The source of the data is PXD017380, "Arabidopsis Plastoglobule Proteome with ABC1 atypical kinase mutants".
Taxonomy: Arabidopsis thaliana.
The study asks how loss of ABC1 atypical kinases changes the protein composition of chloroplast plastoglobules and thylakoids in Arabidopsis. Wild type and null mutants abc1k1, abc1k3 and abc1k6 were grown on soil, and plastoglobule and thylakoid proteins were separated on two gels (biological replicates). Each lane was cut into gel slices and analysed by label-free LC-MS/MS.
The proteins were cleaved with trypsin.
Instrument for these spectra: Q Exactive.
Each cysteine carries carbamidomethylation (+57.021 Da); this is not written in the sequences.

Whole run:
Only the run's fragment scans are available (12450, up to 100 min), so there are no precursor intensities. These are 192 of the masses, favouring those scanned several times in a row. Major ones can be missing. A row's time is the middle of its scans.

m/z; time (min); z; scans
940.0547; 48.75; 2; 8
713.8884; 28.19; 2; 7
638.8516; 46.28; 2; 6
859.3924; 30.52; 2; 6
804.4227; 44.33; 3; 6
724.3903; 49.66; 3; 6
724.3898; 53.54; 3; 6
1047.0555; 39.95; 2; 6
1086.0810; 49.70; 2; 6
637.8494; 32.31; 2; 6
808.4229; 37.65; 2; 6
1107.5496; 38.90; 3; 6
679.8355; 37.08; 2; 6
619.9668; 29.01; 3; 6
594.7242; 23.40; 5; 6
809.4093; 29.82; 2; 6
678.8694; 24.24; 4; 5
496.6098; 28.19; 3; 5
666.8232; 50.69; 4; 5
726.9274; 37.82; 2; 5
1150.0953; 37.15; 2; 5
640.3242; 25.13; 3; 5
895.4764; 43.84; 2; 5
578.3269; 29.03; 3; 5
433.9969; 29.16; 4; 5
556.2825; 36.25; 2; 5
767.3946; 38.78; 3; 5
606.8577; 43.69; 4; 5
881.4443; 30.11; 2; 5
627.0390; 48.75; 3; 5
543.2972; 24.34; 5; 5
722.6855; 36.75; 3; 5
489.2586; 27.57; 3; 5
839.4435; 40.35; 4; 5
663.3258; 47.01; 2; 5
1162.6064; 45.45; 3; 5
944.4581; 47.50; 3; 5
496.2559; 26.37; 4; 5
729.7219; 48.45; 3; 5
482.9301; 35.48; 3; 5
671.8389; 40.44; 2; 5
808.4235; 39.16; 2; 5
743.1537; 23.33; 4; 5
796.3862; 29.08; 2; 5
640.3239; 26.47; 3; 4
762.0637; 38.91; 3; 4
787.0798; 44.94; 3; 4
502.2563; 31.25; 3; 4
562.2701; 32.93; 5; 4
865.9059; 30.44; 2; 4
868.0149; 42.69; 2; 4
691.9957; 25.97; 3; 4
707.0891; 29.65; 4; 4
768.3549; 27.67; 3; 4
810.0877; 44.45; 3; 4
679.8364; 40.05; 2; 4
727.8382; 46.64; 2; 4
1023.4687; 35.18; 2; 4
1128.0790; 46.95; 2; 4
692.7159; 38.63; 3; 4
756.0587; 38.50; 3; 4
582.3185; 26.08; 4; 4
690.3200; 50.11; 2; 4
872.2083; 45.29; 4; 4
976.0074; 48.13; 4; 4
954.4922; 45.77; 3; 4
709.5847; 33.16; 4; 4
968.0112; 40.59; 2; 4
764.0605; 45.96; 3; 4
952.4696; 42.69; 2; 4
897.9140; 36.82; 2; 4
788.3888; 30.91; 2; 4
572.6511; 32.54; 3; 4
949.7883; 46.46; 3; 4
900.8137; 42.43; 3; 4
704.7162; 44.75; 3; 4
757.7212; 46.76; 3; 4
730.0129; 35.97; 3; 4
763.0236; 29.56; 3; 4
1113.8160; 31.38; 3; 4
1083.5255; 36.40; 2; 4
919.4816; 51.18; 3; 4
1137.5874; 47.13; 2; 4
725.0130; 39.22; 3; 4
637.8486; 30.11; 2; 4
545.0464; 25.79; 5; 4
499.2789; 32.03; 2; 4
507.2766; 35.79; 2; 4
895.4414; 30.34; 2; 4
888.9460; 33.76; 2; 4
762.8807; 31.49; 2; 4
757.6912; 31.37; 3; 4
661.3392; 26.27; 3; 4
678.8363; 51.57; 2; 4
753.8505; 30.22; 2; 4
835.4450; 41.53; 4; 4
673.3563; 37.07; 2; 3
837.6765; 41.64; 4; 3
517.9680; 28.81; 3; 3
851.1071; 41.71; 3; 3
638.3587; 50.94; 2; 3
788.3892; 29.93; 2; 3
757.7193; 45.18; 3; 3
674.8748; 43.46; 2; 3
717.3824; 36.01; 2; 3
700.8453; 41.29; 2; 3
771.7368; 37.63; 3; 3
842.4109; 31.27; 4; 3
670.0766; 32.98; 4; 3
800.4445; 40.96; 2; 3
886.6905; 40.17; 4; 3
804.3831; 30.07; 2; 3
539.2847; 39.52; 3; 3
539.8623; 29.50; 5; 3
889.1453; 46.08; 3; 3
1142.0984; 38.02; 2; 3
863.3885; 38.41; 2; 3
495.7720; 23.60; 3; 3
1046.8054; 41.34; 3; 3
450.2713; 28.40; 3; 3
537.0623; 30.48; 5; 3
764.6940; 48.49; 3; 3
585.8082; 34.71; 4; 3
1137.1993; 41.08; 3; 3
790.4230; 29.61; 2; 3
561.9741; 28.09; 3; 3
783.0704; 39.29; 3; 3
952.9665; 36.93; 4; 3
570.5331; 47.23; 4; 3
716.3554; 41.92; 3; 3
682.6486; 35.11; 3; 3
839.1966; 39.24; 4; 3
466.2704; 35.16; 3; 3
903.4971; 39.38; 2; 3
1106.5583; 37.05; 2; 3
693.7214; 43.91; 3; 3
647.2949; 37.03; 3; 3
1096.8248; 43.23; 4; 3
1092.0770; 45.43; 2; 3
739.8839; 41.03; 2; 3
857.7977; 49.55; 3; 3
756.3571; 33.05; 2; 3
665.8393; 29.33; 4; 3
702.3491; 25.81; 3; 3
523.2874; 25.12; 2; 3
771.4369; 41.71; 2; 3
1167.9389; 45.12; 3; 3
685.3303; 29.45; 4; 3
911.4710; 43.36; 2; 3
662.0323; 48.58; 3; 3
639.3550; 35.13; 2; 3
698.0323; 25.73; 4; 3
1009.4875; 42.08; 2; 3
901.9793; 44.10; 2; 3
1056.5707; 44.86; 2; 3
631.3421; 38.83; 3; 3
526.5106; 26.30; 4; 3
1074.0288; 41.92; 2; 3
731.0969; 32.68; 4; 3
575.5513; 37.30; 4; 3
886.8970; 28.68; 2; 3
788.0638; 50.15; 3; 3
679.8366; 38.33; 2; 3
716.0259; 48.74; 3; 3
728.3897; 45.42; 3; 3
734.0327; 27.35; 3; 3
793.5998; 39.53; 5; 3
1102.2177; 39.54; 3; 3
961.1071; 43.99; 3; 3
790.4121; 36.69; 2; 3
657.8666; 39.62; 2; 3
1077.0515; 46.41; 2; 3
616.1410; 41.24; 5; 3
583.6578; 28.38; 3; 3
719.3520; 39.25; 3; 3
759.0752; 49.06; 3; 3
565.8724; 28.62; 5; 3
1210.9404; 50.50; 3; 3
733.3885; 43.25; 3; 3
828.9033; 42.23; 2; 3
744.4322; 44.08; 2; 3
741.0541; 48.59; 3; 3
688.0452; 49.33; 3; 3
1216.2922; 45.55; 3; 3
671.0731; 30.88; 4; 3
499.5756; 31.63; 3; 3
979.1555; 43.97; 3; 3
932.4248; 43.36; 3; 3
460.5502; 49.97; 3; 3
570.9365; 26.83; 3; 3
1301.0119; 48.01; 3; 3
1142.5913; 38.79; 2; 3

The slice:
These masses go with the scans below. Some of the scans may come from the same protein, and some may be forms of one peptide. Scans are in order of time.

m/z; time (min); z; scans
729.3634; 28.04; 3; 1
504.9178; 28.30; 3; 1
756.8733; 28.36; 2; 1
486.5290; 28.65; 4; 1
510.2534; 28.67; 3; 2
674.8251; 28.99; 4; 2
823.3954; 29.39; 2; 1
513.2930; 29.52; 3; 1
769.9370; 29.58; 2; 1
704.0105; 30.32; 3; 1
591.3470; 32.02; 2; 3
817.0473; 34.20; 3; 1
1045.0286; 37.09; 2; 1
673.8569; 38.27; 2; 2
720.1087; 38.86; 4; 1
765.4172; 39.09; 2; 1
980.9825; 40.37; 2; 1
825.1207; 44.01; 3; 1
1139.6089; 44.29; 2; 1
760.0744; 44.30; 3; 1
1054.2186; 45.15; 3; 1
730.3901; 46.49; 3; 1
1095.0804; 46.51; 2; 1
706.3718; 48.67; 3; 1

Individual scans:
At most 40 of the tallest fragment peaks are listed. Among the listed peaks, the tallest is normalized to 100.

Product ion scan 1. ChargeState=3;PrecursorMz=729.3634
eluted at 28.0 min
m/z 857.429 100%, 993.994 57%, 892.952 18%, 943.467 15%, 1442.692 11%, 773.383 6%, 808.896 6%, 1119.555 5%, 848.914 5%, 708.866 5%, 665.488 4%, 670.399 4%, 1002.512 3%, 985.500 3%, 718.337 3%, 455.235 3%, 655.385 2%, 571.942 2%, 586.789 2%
ID: AQTTAPAESTASVDADRLEPR (0.90)
From: Ferredoxin--nitrite reductase, chloroplastic (NIR1, Q39161)
Explained peaks: y16^2 857.429, y19^2 993.994, y17^2 892.952, y18^2 943.467, y14^2 773.383, y15^2 808.896, y16-17^2 848.914, y13^2 708.866, y5 670.399

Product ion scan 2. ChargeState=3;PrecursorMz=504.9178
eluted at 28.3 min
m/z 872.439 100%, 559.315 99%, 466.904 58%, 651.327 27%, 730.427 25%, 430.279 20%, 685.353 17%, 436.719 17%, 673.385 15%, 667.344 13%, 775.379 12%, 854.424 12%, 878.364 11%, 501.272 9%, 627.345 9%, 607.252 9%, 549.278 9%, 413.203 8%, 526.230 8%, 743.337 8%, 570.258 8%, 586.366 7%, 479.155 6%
ID: NPWDKPTDPDSIK (0.90)
From: NAD(P)H-quinone oxidoreductase subunit L, chloroplastic (ndhL, Q9CAC5)
Explained peaks: y8 872.439, y5 559.315, y12^3 466.904, y11^2 651.327, y8^2 436.719, y7 775.379, y8-18 854.424, y10-18^2 549.278, int PDSI 413.203

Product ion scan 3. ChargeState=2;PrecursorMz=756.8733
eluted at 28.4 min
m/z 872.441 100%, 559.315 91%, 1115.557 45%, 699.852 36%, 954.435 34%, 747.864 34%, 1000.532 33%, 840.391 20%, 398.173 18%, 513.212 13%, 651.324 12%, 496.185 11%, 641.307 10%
Same neutral mass as scan 2, at another charge and at about the same time. Shared peaks include that scan's y5, y8 and y11^2.
ID: NPWDKPTDPDSIK (0.99)
From: NAD(P)H-quinone oxidoreductase subunit L, chloroplastic (ndhL, Q9CAC5)
Explained peaks: y8 872.441, y5 559.315, y10 1115.557, y12^2 699.852, b8 954.435, precursor-18^2 747.864, y9 1000.532, b4 513.212, y11^2 651.324, b4-17 496.185, b5 641.307

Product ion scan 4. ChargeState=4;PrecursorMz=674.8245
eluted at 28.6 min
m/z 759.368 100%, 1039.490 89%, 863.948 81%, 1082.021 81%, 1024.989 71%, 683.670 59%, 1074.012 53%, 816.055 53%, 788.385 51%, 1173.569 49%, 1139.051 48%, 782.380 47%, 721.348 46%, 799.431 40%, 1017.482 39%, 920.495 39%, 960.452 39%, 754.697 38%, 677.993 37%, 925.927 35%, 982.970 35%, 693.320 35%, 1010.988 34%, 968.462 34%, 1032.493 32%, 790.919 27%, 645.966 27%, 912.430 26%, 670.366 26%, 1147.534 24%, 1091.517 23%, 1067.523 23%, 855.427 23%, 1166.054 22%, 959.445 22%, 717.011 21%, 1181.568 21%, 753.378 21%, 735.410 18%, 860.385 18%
ID: no confident match

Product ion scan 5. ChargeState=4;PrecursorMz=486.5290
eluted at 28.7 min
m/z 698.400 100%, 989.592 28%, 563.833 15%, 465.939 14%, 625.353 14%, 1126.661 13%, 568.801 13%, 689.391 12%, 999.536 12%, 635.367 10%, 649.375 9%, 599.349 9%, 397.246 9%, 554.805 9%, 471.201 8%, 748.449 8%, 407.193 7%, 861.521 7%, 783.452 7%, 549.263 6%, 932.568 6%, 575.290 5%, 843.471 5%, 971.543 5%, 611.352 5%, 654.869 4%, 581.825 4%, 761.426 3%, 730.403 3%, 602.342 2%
ID: IYTGIPTAHGALLTHHLK (0.99)
From: T1N15.25 (Q9LP61)
Explained peaks: y13^2 698.400, y9 989.592, y10^2 563.833, y13^3 465.939, y10 1126.661, y13-18^2 689.391, y5 635.367, y11^2 599.349, y6 748.449, y7 861.521, y15^2 783.452, y8 932.568, b13^2 654.869

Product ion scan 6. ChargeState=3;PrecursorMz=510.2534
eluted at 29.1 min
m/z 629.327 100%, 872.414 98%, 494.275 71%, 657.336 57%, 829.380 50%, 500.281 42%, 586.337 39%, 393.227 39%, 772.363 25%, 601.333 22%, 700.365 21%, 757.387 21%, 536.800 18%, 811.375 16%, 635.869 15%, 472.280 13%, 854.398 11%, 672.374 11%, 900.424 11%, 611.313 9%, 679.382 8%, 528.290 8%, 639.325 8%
ID: RLTEEAGDYTAFR (0.99)
From: DEAD-box ATP-dependent RNA helicase 3, chloroplastic (RH3, Q8L7S8)
Explained peaks: b5 629.327, b8 872.414, y4 494.275, y5 657.336, y7 829.380, b4 500.281, y3 393.227, y6 772.363, a5 601.333, b6 700.365, b7 757.387, y7-18 811.375, b8-18 854.398, a6 672.374, y8 900.424, b5-18 611.313, y5-18 639.325

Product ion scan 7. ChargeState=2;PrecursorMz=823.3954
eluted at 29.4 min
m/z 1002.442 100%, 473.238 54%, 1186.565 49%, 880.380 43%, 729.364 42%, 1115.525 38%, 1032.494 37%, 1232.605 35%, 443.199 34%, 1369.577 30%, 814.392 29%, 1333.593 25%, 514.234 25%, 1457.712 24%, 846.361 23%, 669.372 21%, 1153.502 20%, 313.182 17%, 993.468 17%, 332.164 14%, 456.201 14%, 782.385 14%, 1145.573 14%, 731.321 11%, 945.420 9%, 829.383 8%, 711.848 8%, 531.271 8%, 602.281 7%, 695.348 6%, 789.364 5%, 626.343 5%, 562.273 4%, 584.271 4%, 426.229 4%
ID: QAIM[Oxidation]AIGVDEEPDNK (0.99)
From: D-3-phosphoglycerate dehydrogenase 2, chloroplastic (PGDH2, O04130)
Explained peaks: y9 1002.442, y4 473.238, y11 1186.565, y10 1115.525, b4-17 443.199, precursor-18^2 814.392, y12 1333.593, b5-17 514.234, int AIM[Oxidation] 332.164, y6 731.321, y8 945.420, y5 602.281, y5-18 584.271

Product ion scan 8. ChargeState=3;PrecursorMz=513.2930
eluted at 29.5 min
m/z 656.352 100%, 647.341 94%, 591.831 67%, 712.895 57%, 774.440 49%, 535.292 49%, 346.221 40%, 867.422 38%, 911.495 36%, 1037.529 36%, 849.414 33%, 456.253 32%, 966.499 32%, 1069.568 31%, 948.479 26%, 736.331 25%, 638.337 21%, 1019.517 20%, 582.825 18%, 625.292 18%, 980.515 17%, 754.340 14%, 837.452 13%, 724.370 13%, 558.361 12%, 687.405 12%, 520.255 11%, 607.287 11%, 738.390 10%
ID: IIELGTHSELVAQK (0.99)
From: ABC transporter B family member 28 (ABCB28, Q8LPQ6)
Explained peaks: y12^2 656.352, y12-18^2 647.341, y11^2 591.831, y13^2 712.895, y7 774.440, y10^2 535.292, y8 911.495, y8^2 456.253, y10 1069.568, y11-18^2 582.825, b9 980.515, y5 558.361, y6 687.405

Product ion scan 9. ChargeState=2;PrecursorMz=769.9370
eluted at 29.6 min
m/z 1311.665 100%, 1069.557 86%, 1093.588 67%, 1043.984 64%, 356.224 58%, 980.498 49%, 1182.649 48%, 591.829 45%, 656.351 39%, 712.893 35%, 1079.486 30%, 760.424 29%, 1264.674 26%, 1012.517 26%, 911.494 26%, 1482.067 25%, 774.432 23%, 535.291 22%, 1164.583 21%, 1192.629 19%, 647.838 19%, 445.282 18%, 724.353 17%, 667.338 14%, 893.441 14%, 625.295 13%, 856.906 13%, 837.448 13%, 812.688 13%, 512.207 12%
ID: IIELGTHSELVAQK as its M+1 isotope (0.99)
From: ABC transporter B family member 28 (ABCB28, Q8LPQ6)
Explained peaks: y12 1311.665, y10 1069.557, b10 1093.588, b3 356.224, b9 980.498, y11 1182.649, y11^2 591.829, y12^2 656.351, y13^2 712.893, precursor-18^2 760.424, y8 911.494, y7 774.432, y10^2 535.291, y12-17^2 647.838, y4 445.282

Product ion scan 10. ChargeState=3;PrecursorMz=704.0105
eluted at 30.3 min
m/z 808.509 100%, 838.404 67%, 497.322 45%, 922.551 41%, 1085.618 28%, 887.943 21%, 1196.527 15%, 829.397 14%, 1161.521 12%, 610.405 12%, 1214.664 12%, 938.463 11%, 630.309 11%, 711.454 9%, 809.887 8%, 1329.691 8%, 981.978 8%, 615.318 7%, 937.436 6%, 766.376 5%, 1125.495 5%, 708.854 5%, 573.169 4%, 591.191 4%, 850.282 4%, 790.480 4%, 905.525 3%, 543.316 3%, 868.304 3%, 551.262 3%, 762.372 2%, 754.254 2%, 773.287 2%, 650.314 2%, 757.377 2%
ID: FSTVGSDSDEYNPTLPKPR (0.99)
From: D-3-phosphoglycerate dehydrogenase 2, chloroplastic (PGDH2, O04130)
Explained peaks: y7 808.509, y15^2 838.404, y4 497.322, y8 922.551, y9 1085.618, y16^2 887.943, y15-18^2 829.397, y5 610.405, y10 1214.664, y17^2 938.463, y6 711.454, y14^2 809.887, y11 1329.691, y18^2 981.978, y13^2 766.376, y12^2 708.854, y8-17 905.525, y9^2 543.316, y13-18^2 757.377

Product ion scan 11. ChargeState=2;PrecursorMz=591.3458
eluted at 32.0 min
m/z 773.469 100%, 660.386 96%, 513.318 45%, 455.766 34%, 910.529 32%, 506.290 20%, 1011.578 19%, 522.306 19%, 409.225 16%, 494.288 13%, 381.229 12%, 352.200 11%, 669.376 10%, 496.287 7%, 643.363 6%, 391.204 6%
ID: GITHLFPIQR (0.99)
From: DEAD-box ATP-dependent RNA helicase 3, chloroplastic (RH3, Q8L7S8)
Explained peaks: y6 773.469, y5 660.386, y4 513.318, y7^2 455.766, y7 910.529, y8^2 506.290, y8 1011.578, b5 522.306, b4 409.225, a4 381.229, int ITH 352.200, b6 669.376, y4-17 496.287, y5-17 643.363

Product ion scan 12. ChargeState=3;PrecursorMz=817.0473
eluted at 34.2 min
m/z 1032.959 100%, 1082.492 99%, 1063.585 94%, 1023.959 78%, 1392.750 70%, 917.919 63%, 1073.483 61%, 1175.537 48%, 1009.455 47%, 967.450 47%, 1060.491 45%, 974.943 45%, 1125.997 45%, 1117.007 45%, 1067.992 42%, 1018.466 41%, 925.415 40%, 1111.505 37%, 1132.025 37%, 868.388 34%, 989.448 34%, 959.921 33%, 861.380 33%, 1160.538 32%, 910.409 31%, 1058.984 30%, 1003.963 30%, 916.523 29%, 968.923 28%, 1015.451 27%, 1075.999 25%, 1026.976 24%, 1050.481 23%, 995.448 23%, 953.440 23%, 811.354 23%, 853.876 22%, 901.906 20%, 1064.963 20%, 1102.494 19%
ID: unassigned

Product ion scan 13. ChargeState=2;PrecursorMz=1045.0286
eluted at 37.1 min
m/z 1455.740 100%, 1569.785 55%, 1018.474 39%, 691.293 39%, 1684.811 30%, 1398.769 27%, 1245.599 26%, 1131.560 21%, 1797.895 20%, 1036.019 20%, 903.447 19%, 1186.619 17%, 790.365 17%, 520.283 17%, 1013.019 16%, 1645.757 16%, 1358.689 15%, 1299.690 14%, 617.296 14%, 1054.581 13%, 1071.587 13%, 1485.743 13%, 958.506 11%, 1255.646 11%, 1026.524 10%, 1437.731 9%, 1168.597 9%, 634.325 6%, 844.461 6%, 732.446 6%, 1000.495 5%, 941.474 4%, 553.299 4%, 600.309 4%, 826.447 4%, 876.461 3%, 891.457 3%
ID: KYLDNPLNIDLVGDQDEK (0.99)
From: DEAD-box ATP-dependent RNA helicase 3, chloroplastic (RH3, Q8L7S8)
Explained peaks: y13 1455.740, y14 1569.785, y9 1018.474, y6 691.293, y15 1684.811, b12 1398.769, y11 1245.599, y10 1131.560, y16 1797.895, precursor-18^2 1036.019, y8 903.447, b10 1186.619, y7 790.365, b4 520.283, y12 1358.689, b11 1299.690, b5-17 617.296, b9 1071.587, b8 958.506, y13-18 1437.731, b10-18 1168.597, b5 634.325, b7 844.461, b8-17 941.474, int PLNID 553.299, b7-18 826.447

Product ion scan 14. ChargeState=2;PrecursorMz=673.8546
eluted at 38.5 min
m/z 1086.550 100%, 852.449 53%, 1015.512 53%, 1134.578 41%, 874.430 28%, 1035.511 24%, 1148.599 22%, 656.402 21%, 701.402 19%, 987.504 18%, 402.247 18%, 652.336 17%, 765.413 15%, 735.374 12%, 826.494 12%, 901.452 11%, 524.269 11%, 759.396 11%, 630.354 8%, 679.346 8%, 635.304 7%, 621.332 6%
ID: LFAYSIQEFTK (0.99)
From: WD repeat-containing protein PCN (PCN, Q8RXU6)
Explained peaks: y9 1086.550, y7 852.449, y8 1015.512, y5 652.336, y6 765.413, y4 524.269, y5-17 635.304

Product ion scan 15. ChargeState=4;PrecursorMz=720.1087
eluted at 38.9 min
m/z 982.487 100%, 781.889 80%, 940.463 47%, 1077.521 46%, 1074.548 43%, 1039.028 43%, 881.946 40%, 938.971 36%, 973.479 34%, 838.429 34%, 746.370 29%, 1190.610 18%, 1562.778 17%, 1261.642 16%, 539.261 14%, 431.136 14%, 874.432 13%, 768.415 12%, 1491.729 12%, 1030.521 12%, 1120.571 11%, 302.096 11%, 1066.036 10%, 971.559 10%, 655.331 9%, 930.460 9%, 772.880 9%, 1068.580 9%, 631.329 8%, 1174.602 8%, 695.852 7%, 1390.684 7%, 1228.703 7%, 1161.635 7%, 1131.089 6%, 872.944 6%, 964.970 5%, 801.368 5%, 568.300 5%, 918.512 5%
ID: DADEVSLALSNSIATEALHGDISQHQR (0.99)
From: DEAD-box ATP-dependent RNA helicase 3, chloroplastic (RH3, Q8L7S8)
Explained peaks: y18^2 982.487, y14^2 781.889, y8 940.463, y9 1077.521, y20^2 1074.548, y19^2 1039.028, y16^2 881.946, y17^2 938.971, y18-18^2 973.479, y15^2 838.429, y13^2 746.370, y10 1190.610, y14 1562.778, y11 1261.642, y9^2 539.261, b4 431.136, y6 768.415, y13 1491.729, y19-17^2 1030.521, b3 302.096, y20-17^2 1066.036, y5 655.331, y17-17^2 930.460, y14-18^2 772.880, y11^2 631.329, y22^2 1174.602, y12^2 695.852, y12 1390.684, y21^2 1131.089, y16-18^2 872.944, b8 801.368, y4 568.300

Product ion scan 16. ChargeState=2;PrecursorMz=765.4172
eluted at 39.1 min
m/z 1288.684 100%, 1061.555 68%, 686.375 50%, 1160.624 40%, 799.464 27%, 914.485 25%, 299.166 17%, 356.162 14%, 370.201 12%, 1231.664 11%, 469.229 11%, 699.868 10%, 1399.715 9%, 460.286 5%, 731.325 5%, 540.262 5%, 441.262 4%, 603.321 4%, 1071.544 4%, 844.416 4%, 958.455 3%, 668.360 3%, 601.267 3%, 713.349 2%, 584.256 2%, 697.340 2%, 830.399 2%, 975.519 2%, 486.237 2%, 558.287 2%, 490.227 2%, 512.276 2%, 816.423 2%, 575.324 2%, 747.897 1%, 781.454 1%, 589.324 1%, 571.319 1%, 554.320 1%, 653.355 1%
ID: IQGAVFDLPEEIAK (0.99)
From: DEAD-box ATP-dependent RNA helicase 3, chloroplastic (RH3, Q8L7S8)
Explained peaks: y12 1288.684, y9 1061.555, y6 686.375, y10 1160.624, y7 799.464, y8 914.485, y11 1231.664, int LPEE 469.229, y13-18^2 699.868, y13-17 1399.715, y6-18 668.360, y7-18 781.454, y5 589.324

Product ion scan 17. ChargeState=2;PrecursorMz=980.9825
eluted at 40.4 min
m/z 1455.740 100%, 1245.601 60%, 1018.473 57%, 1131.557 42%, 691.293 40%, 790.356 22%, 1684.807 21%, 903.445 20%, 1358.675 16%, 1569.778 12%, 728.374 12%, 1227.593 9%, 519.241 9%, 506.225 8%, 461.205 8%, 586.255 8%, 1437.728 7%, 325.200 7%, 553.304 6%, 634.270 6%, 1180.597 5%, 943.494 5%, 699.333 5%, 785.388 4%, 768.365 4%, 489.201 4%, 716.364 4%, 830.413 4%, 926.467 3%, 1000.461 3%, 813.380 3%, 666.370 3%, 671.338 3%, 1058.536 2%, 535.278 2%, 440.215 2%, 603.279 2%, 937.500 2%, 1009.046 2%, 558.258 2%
Compared with scan 13, this peptide measures about 128.09 Da lighter. The peaks in common include scan 13's y8, y9, y10, y11, y12, y13, y14 and y15. Moved by the same mass: that scan's b5 to 506.225 (b4 here), b7 to 716.364 (b6 here), b8 to 830.413 (b7 here), b9 to 943.494 (b8 here).
ID: YLDNPLNIDLVGDQDEK (0.99)
From: DEAD-box ATP-dependent RNA helicase 3, chloroplastic (RH3, Q8L7S8)
Explained peaks: y13 1455.740, y11 1245.601, y9 1018.473, y10 1131.557, y6 691.293, y7 790.356, y15 1684.807, y8 903.445, y12 1358.675, y14 1569.778, y13^2 728.374, y11-18 1227.593, y4 519.241, b4 506.225, b5-17 586.255, y13-18 1437.728, int PLNID 553.304, y5 634.270, b8 943.494, b6-17 699.333, y14^2 785.388, b4-17 489.201, b6 716.364, b7 830.413, b8-17 926.467, y9-18 1000.461, b7-17 813.380, y12-17^2 671.338, int LDNP 440.215, b5 603.279

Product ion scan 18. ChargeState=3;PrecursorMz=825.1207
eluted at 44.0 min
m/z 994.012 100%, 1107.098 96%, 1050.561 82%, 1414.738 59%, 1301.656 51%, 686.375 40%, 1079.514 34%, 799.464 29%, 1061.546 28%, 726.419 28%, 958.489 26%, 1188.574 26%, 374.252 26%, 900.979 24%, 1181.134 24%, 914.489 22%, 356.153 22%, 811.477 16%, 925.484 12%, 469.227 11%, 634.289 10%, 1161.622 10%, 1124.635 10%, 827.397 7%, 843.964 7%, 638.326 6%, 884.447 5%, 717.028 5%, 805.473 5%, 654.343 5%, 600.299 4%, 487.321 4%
Relative to scan 16, the neutral mass is about 943.52 Da heavier. Shared peaks include that scan's y6, y7, y8 and y9.
ID: IFLIADDRIQGAVFDLPEEIAK (0.90)
From: DEAD-box ATP-dependent RNA helicase 3, chloroplastic (RH3, Q8L7S8)
Explained peaks: y18^2 994.012, y20^2 1107.098, y19^2 1050.561, y6 686.375, y7 799.464, y9 1061.546, y17^2 958.489, y16^2 900.979, y8 914.489, b4 487.321

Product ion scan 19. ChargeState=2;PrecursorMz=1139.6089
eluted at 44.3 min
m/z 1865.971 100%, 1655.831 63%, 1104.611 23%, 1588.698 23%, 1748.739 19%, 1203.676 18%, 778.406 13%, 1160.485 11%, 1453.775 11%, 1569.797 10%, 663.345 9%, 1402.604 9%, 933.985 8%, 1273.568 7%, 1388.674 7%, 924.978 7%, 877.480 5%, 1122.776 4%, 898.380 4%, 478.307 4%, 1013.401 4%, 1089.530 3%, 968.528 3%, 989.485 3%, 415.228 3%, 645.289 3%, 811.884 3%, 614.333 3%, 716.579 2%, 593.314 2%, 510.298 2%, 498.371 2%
ID: GIIEPISDSYVNLVNADFIAK (0.90)
From: D-3-phosphoglycerate dehydrogenase 2, chloroplastic (PGDH2, O04130)
Explained peaks: y17 1865.971, y15 1655.831, y10 1104.611, y11 1203.676, y7 778.406, y13 1453.775, y17-17^2 924.978, y8 877.480, y4 478.307, b5 510.298
Apparently also in the isolation window: VVSFVCWELFDEQSDEYK/2 at m/z 1140.52, with y7 898.380, y9 1160.485, y10 1273.568, y11 1402.604

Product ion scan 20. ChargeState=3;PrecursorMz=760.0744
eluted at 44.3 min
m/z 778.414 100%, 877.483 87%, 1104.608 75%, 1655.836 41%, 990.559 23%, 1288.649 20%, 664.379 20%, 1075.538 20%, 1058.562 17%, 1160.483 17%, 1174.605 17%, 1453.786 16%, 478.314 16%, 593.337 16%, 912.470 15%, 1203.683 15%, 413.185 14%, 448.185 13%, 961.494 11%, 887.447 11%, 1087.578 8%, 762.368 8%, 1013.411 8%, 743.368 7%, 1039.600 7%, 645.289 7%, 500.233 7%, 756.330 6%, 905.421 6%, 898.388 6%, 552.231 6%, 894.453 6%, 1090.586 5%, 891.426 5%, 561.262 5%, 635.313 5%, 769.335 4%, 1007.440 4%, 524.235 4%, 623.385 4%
The same neutral mass as scan 19, in a different charge state and at about the same time. Shared peaks include that scan's y4, y7, y8, y10, y11, y13 and y15.
ID: GIIEPISDSYVNLVNADFIAK (0.99)
From: D-3-phosphoglycerate dehydrogenase 2, chloroplastic (PGDH2, O04130)
Explained peaks: y7 778.414, y8 877.483, y10 1104.608, y15 1655.836, y9 990.559, b12 1288.649, y6 664.379, b10 1075.538, b11 1174.605, y13 1453.786, y4 478.314, y5 593.337, b9 912.470, y11 1203.683, int NADF 448.185, y10-17 1087.578, b9-18 894.453, b6 623.385

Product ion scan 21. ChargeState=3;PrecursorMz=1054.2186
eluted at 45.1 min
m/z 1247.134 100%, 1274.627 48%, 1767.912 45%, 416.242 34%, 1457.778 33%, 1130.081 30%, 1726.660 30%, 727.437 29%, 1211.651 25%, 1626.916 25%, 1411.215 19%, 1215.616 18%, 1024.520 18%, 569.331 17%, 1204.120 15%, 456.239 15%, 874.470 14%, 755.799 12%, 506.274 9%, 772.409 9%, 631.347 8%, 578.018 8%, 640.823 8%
ID: ALGVDLVSFDQAISTADFVSLHM[Oxidation]PLTPATK (0.90)
From: D-3-phosphoglycerate dehydrogenase 2, chloroplastic (PGDH2, O04130)
Explained peaks: y23^2 1247.134, y4 416.242, y13 1457.778, y21^2 1130.081, y7 727.437, y11 1211.651, b6 569.331, b5 456.239, y8 874.470, y9^2 506.274

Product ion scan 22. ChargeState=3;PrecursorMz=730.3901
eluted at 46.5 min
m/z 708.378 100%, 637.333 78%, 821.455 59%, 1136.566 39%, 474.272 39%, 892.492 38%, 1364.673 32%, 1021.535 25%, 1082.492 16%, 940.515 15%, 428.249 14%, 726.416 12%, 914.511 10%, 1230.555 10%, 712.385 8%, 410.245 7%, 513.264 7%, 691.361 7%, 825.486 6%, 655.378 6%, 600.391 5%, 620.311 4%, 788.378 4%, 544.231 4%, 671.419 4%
ID: INSILNAVDIDEALAYGLER (0.99)
From: ABC transporter B family member 28 (ABCB28, Q8LPQ6)
Explained peaks: y5 637.333, y7 821.455, y10 1136.566, y4 474.272, y8 892.492, y12 1364.673, y9 1021.535, b9 940.515, b4 428.249, b7 726.416, b4-18 410.245, b8 825.486, b6 655.378, y5-17 620.311

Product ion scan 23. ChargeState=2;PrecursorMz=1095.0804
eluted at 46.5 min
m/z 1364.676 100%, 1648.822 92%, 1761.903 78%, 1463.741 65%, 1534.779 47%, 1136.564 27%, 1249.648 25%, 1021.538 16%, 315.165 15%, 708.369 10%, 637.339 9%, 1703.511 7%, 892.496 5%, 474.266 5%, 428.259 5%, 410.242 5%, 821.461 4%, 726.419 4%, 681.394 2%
Same neutral mass as scan 22, in a different charge state and at about the same time. The peaks in common include that scan's b7, y4, y5, y7, y8, y9, y10 and y12.
ID: INSILNAVDIDEALAYGLER (0.99)
From: ABC transporter B family member 28 (ABCB28, Q8LPQ6)
Explained peaks: y12 1364.676, y15 1648.822, y16 1761.903, y13 1463.741, y14 1534.779, y10 1136.564, y11 1249.648, y9 1021.538, b3 315.165, y6 708.369, y5 637.339, y8 892.496, y4 474.266, b4-18 410.242, y7 821.461, b7 726.419

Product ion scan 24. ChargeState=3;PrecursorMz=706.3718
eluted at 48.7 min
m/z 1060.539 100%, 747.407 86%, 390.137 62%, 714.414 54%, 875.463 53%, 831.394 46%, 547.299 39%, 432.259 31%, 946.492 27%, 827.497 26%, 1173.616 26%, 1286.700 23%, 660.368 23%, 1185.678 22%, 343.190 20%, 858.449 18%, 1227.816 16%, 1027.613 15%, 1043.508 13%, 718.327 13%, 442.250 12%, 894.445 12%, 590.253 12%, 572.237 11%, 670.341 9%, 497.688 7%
ID: [Acetyl]-AM[Oxidation]EVTQLLINAQSIDGTVR (0.99)
From: Importin subunit beta-1 (KPNB1, Q9FJD4)
Explained peaks: y10 1060.539, y7 747.407, b3 390.137, y8 875.463, b7 831.394, y4 432.259, y9 946.492, y11 1173.616, y12 1286.700, y6 660.368, y8-17 858.449, y10-17 1043.508, b5 590.253, b5-18 572.237

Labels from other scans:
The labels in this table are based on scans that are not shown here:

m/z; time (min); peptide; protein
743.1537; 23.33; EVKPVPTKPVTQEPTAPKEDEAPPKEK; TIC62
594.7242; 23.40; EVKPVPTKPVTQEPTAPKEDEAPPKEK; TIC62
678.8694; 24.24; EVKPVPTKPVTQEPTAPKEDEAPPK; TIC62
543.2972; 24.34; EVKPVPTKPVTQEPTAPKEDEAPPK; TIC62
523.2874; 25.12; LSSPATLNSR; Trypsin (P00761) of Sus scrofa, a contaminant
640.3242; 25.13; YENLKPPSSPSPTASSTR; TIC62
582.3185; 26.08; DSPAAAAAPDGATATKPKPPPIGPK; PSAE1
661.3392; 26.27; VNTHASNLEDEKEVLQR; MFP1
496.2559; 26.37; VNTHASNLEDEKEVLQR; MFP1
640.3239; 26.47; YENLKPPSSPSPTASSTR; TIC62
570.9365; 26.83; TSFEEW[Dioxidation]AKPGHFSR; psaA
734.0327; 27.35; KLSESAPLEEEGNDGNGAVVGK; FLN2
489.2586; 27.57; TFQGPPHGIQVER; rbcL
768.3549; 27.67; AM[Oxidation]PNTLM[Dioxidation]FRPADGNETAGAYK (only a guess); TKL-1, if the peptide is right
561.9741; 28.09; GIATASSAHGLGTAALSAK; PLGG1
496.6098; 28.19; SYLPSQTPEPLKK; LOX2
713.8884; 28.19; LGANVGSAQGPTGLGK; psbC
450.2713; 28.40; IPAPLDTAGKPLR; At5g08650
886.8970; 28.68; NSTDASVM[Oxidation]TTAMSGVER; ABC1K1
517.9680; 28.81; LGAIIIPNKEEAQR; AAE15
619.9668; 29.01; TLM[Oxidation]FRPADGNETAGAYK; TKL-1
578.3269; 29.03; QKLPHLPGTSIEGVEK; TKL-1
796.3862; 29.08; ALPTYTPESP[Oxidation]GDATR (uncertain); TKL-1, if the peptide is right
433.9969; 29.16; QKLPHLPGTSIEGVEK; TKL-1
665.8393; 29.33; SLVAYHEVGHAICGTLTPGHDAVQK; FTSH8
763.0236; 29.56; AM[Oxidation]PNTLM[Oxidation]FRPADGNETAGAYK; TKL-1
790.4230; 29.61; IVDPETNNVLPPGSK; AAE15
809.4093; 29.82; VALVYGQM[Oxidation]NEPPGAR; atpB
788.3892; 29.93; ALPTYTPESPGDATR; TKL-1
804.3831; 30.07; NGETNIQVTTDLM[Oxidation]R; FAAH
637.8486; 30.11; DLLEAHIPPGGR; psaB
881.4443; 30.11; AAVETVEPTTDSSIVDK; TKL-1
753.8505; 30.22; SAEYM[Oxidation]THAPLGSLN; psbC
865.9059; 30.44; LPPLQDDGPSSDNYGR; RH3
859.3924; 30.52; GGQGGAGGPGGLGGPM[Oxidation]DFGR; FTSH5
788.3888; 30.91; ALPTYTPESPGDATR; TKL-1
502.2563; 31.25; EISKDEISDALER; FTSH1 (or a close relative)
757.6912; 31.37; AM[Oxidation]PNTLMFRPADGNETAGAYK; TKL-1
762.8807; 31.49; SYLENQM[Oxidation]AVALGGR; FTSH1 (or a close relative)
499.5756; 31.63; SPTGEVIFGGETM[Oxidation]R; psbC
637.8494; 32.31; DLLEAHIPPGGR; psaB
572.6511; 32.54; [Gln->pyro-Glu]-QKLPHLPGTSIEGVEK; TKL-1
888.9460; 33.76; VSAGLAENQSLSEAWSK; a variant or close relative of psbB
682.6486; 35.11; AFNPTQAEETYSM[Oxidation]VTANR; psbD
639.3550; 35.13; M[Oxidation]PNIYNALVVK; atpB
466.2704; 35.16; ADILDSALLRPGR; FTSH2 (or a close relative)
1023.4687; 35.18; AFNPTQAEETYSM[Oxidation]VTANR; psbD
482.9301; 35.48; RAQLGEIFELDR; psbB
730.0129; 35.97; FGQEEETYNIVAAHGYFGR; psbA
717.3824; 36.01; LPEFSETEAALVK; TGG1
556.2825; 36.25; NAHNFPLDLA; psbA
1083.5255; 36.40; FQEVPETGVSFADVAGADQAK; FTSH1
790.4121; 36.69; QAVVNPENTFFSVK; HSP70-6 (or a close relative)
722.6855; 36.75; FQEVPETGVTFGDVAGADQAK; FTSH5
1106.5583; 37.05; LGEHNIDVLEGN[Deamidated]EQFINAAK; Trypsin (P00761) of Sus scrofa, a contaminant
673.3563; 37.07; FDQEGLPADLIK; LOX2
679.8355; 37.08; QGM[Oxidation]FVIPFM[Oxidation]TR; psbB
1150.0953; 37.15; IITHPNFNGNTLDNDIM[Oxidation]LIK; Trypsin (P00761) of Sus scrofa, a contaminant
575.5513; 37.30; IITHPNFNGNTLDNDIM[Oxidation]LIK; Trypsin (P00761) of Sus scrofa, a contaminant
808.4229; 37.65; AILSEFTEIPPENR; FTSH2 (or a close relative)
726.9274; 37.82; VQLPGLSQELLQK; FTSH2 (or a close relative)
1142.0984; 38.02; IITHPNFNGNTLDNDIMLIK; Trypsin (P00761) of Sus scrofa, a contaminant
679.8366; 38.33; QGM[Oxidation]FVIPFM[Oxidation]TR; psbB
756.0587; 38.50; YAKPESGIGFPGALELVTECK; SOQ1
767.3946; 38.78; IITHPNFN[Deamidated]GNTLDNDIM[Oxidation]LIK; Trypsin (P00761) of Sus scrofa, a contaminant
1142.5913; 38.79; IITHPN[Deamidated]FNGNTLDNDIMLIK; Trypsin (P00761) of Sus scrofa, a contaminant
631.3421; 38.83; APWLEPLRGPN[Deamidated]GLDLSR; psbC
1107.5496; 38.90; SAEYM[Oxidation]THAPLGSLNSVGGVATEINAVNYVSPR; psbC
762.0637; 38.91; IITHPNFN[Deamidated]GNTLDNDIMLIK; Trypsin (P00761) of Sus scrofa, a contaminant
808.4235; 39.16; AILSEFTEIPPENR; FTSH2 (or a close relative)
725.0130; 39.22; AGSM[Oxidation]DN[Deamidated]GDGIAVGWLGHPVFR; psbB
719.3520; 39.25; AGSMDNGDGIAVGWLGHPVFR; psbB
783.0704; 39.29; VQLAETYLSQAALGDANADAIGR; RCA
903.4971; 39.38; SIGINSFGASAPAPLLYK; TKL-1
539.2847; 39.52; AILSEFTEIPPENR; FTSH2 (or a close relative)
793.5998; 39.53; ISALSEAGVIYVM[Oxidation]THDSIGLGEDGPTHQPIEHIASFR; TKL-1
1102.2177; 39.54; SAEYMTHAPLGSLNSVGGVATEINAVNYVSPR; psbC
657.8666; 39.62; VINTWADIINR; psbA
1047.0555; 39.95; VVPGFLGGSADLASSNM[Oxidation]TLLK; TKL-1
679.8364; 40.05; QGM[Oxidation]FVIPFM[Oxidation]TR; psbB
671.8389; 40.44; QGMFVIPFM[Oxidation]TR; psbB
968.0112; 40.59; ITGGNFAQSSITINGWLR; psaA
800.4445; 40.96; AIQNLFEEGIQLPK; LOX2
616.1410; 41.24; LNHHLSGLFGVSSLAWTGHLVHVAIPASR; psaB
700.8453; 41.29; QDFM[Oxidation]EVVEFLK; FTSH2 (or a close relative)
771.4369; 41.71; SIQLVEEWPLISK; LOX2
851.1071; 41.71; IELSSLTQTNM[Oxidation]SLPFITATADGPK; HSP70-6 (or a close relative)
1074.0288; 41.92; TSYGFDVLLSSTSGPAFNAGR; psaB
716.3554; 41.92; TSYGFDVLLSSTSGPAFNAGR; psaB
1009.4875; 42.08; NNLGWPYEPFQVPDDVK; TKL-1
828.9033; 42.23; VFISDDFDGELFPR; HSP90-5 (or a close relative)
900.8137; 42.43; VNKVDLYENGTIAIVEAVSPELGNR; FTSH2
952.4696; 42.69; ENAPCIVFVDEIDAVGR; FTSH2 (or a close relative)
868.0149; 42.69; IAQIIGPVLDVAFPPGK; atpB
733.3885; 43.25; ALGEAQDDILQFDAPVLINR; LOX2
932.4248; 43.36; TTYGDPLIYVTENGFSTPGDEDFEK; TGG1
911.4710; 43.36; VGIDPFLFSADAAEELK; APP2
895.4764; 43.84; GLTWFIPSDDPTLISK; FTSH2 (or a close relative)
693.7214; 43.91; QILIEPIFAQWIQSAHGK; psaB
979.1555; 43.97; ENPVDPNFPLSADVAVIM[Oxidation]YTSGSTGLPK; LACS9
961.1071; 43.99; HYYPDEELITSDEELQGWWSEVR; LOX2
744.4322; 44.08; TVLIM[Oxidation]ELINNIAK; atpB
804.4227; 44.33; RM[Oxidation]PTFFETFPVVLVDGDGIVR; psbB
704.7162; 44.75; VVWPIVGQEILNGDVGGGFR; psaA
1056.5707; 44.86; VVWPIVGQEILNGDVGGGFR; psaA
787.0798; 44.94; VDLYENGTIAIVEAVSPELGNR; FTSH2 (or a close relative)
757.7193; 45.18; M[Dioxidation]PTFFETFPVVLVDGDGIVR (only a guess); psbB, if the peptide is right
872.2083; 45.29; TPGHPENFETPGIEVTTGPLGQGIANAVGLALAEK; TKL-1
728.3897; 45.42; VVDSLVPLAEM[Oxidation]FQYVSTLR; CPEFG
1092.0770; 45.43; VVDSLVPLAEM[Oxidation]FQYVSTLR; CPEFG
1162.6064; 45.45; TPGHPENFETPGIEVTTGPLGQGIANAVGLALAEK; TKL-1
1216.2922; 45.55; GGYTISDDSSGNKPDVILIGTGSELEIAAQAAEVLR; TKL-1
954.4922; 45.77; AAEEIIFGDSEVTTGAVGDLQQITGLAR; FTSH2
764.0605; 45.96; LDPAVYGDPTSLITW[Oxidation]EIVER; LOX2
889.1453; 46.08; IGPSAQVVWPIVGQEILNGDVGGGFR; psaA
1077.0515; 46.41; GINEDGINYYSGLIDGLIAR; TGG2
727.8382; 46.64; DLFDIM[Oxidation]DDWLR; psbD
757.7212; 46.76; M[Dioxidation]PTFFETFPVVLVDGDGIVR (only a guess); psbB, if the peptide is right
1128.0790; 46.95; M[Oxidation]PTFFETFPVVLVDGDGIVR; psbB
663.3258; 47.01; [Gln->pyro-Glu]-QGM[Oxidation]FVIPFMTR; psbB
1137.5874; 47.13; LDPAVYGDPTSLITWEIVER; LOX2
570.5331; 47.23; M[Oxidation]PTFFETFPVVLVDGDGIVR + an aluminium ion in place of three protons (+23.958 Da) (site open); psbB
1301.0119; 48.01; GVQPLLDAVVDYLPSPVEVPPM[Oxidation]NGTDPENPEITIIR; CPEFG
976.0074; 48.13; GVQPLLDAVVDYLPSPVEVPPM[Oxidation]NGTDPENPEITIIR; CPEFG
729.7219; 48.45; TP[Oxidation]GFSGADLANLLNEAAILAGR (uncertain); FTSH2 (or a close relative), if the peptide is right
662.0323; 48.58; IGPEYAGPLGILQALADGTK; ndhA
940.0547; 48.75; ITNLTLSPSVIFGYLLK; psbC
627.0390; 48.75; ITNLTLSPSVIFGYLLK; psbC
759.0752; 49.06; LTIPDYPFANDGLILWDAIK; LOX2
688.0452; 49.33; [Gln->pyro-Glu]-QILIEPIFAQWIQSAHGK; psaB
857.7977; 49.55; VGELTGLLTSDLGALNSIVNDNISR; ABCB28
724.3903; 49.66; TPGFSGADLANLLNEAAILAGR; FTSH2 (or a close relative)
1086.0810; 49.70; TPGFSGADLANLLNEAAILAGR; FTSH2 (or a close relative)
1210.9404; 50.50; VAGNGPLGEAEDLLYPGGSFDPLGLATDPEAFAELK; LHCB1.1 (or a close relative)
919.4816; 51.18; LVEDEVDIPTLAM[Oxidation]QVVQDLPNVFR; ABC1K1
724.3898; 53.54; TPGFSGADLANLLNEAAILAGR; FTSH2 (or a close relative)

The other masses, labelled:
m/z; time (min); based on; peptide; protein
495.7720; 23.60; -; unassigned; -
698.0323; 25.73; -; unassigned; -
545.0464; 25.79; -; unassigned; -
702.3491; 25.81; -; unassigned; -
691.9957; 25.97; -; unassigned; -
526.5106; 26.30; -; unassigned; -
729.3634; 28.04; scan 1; AQTTAPAESTASVDADRLEPR; NIR1
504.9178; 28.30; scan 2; NPWDKPTDPDSIK; ndhL
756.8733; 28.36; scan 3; NPWDKPTDPDSIK; ndhL
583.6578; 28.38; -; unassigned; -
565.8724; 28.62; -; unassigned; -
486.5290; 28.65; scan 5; IYTGIPTAHGALLTHHLK; T1N15.25 (Q9LP61)
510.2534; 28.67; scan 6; RLTEEAGDYTAFR; RH3
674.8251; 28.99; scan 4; unassigned; -
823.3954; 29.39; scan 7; QAIM[Oxidation]AIGVDEEPDNK; PGDH2
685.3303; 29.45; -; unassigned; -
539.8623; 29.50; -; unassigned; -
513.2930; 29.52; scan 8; IIELGTHSELVAQK; ABCB28
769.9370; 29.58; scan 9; IIELGTHSELVAQK as its M+1 isotope; ABCB28
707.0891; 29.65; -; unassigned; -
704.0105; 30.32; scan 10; FSTVGSDSDEYNPTLPKPR; PGDH2
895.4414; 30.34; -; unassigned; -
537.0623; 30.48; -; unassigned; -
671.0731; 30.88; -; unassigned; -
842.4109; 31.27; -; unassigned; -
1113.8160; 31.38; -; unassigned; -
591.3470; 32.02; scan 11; GITHLFPIQR; RH3
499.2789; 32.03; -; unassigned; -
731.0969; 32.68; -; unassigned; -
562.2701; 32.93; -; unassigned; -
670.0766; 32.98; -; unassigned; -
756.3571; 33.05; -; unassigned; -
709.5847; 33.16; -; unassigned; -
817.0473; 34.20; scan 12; unassigned; -
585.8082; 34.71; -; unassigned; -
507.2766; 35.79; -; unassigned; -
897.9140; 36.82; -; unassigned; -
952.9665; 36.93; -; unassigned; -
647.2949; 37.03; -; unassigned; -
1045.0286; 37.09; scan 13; KYLDNPLNIDLVGDQDEK; RH3
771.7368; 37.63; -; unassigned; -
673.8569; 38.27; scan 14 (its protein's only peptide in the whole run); LFAYSIQEFTK; PCN (rests on one peptide)
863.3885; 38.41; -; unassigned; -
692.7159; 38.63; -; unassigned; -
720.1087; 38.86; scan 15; DADEVSLALSNSIATEALHGDISQHQR; RH3
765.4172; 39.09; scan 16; IQGAVFDLPEEIAK; RH3
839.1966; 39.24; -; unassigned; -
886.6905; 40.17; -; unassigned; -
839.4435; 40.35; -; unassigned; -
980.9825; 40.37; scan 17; YLDNPLNIDLVGDQDEK; RH3
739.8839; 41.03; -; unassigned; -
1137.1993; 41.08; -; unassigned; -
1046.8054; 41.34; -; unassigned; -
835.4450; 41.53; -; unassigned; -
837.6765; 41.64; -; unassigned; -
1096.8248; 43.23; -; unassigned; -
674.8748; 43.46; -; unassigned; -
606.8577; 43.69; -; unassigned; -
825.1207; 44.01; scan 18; IFLIADDRIQGAVFDLPEEIAK; RH3
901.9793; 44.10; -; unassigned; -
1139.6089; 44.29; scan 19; GIIEPISDSYVNLVNADFIAK; PGDH2
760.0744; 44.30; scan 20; GIIEPISDSYVNLVNADFIAK; PGDH2
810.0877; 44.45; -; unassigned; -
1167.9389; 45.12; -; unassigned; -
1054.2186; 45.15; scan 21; ALGVDLVSFDQAISTADFVSLHM[Oxidation]PLTPATK; PGDH2
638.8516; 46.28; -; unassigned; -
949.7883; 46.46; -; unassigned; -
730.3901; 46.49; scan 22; INSILNAVDIDEALAYGLER; ABCB28
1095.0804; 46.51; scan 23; INSILNAVDIDEALAYGLER; ABCB28
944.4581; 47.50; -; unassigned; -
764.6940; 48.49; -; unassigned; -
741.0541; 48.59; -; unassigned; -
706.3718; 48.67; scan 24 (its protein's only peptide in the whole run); [Acetyl]-AM[Oxidation]EVTQLLINAQSIDGTVR; KPNB1 (rests on one peptide)
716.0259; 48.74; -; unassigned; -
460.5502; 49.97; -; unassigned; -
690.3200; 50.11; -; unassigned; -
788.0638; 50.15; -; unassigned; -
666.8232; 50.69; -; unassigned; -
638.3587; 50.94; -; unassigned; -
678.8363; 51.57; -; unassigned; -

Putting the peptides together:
- Scans 6, 11, 13, 15, 16, 17 and 18: 7 peptides of DEAD-box ATP-dependent RNA helicase 3, chloroplastic (RH3, Q8L7S8). These scans cover residues 121-130, 163-175, 303-320, 363-389 and 588-609 of its 748 residues.
- Scans 7, 10, 19, 20 and 21: 4 peptides of D-3-phosphoglycerate dehydrogenase 2, chloroplastic (PGDH2, O04130). These scans cover residues 66-84, 261-290, 458-478 and 591-605 of its 624 residues.
- Scans 8, 9, 22 and 23: 2 peptides of ABC transporter B family member 28 (ABCB28, Q8LPQ6). These scans cover residues 401-420 and 686-699 of its 714 residues.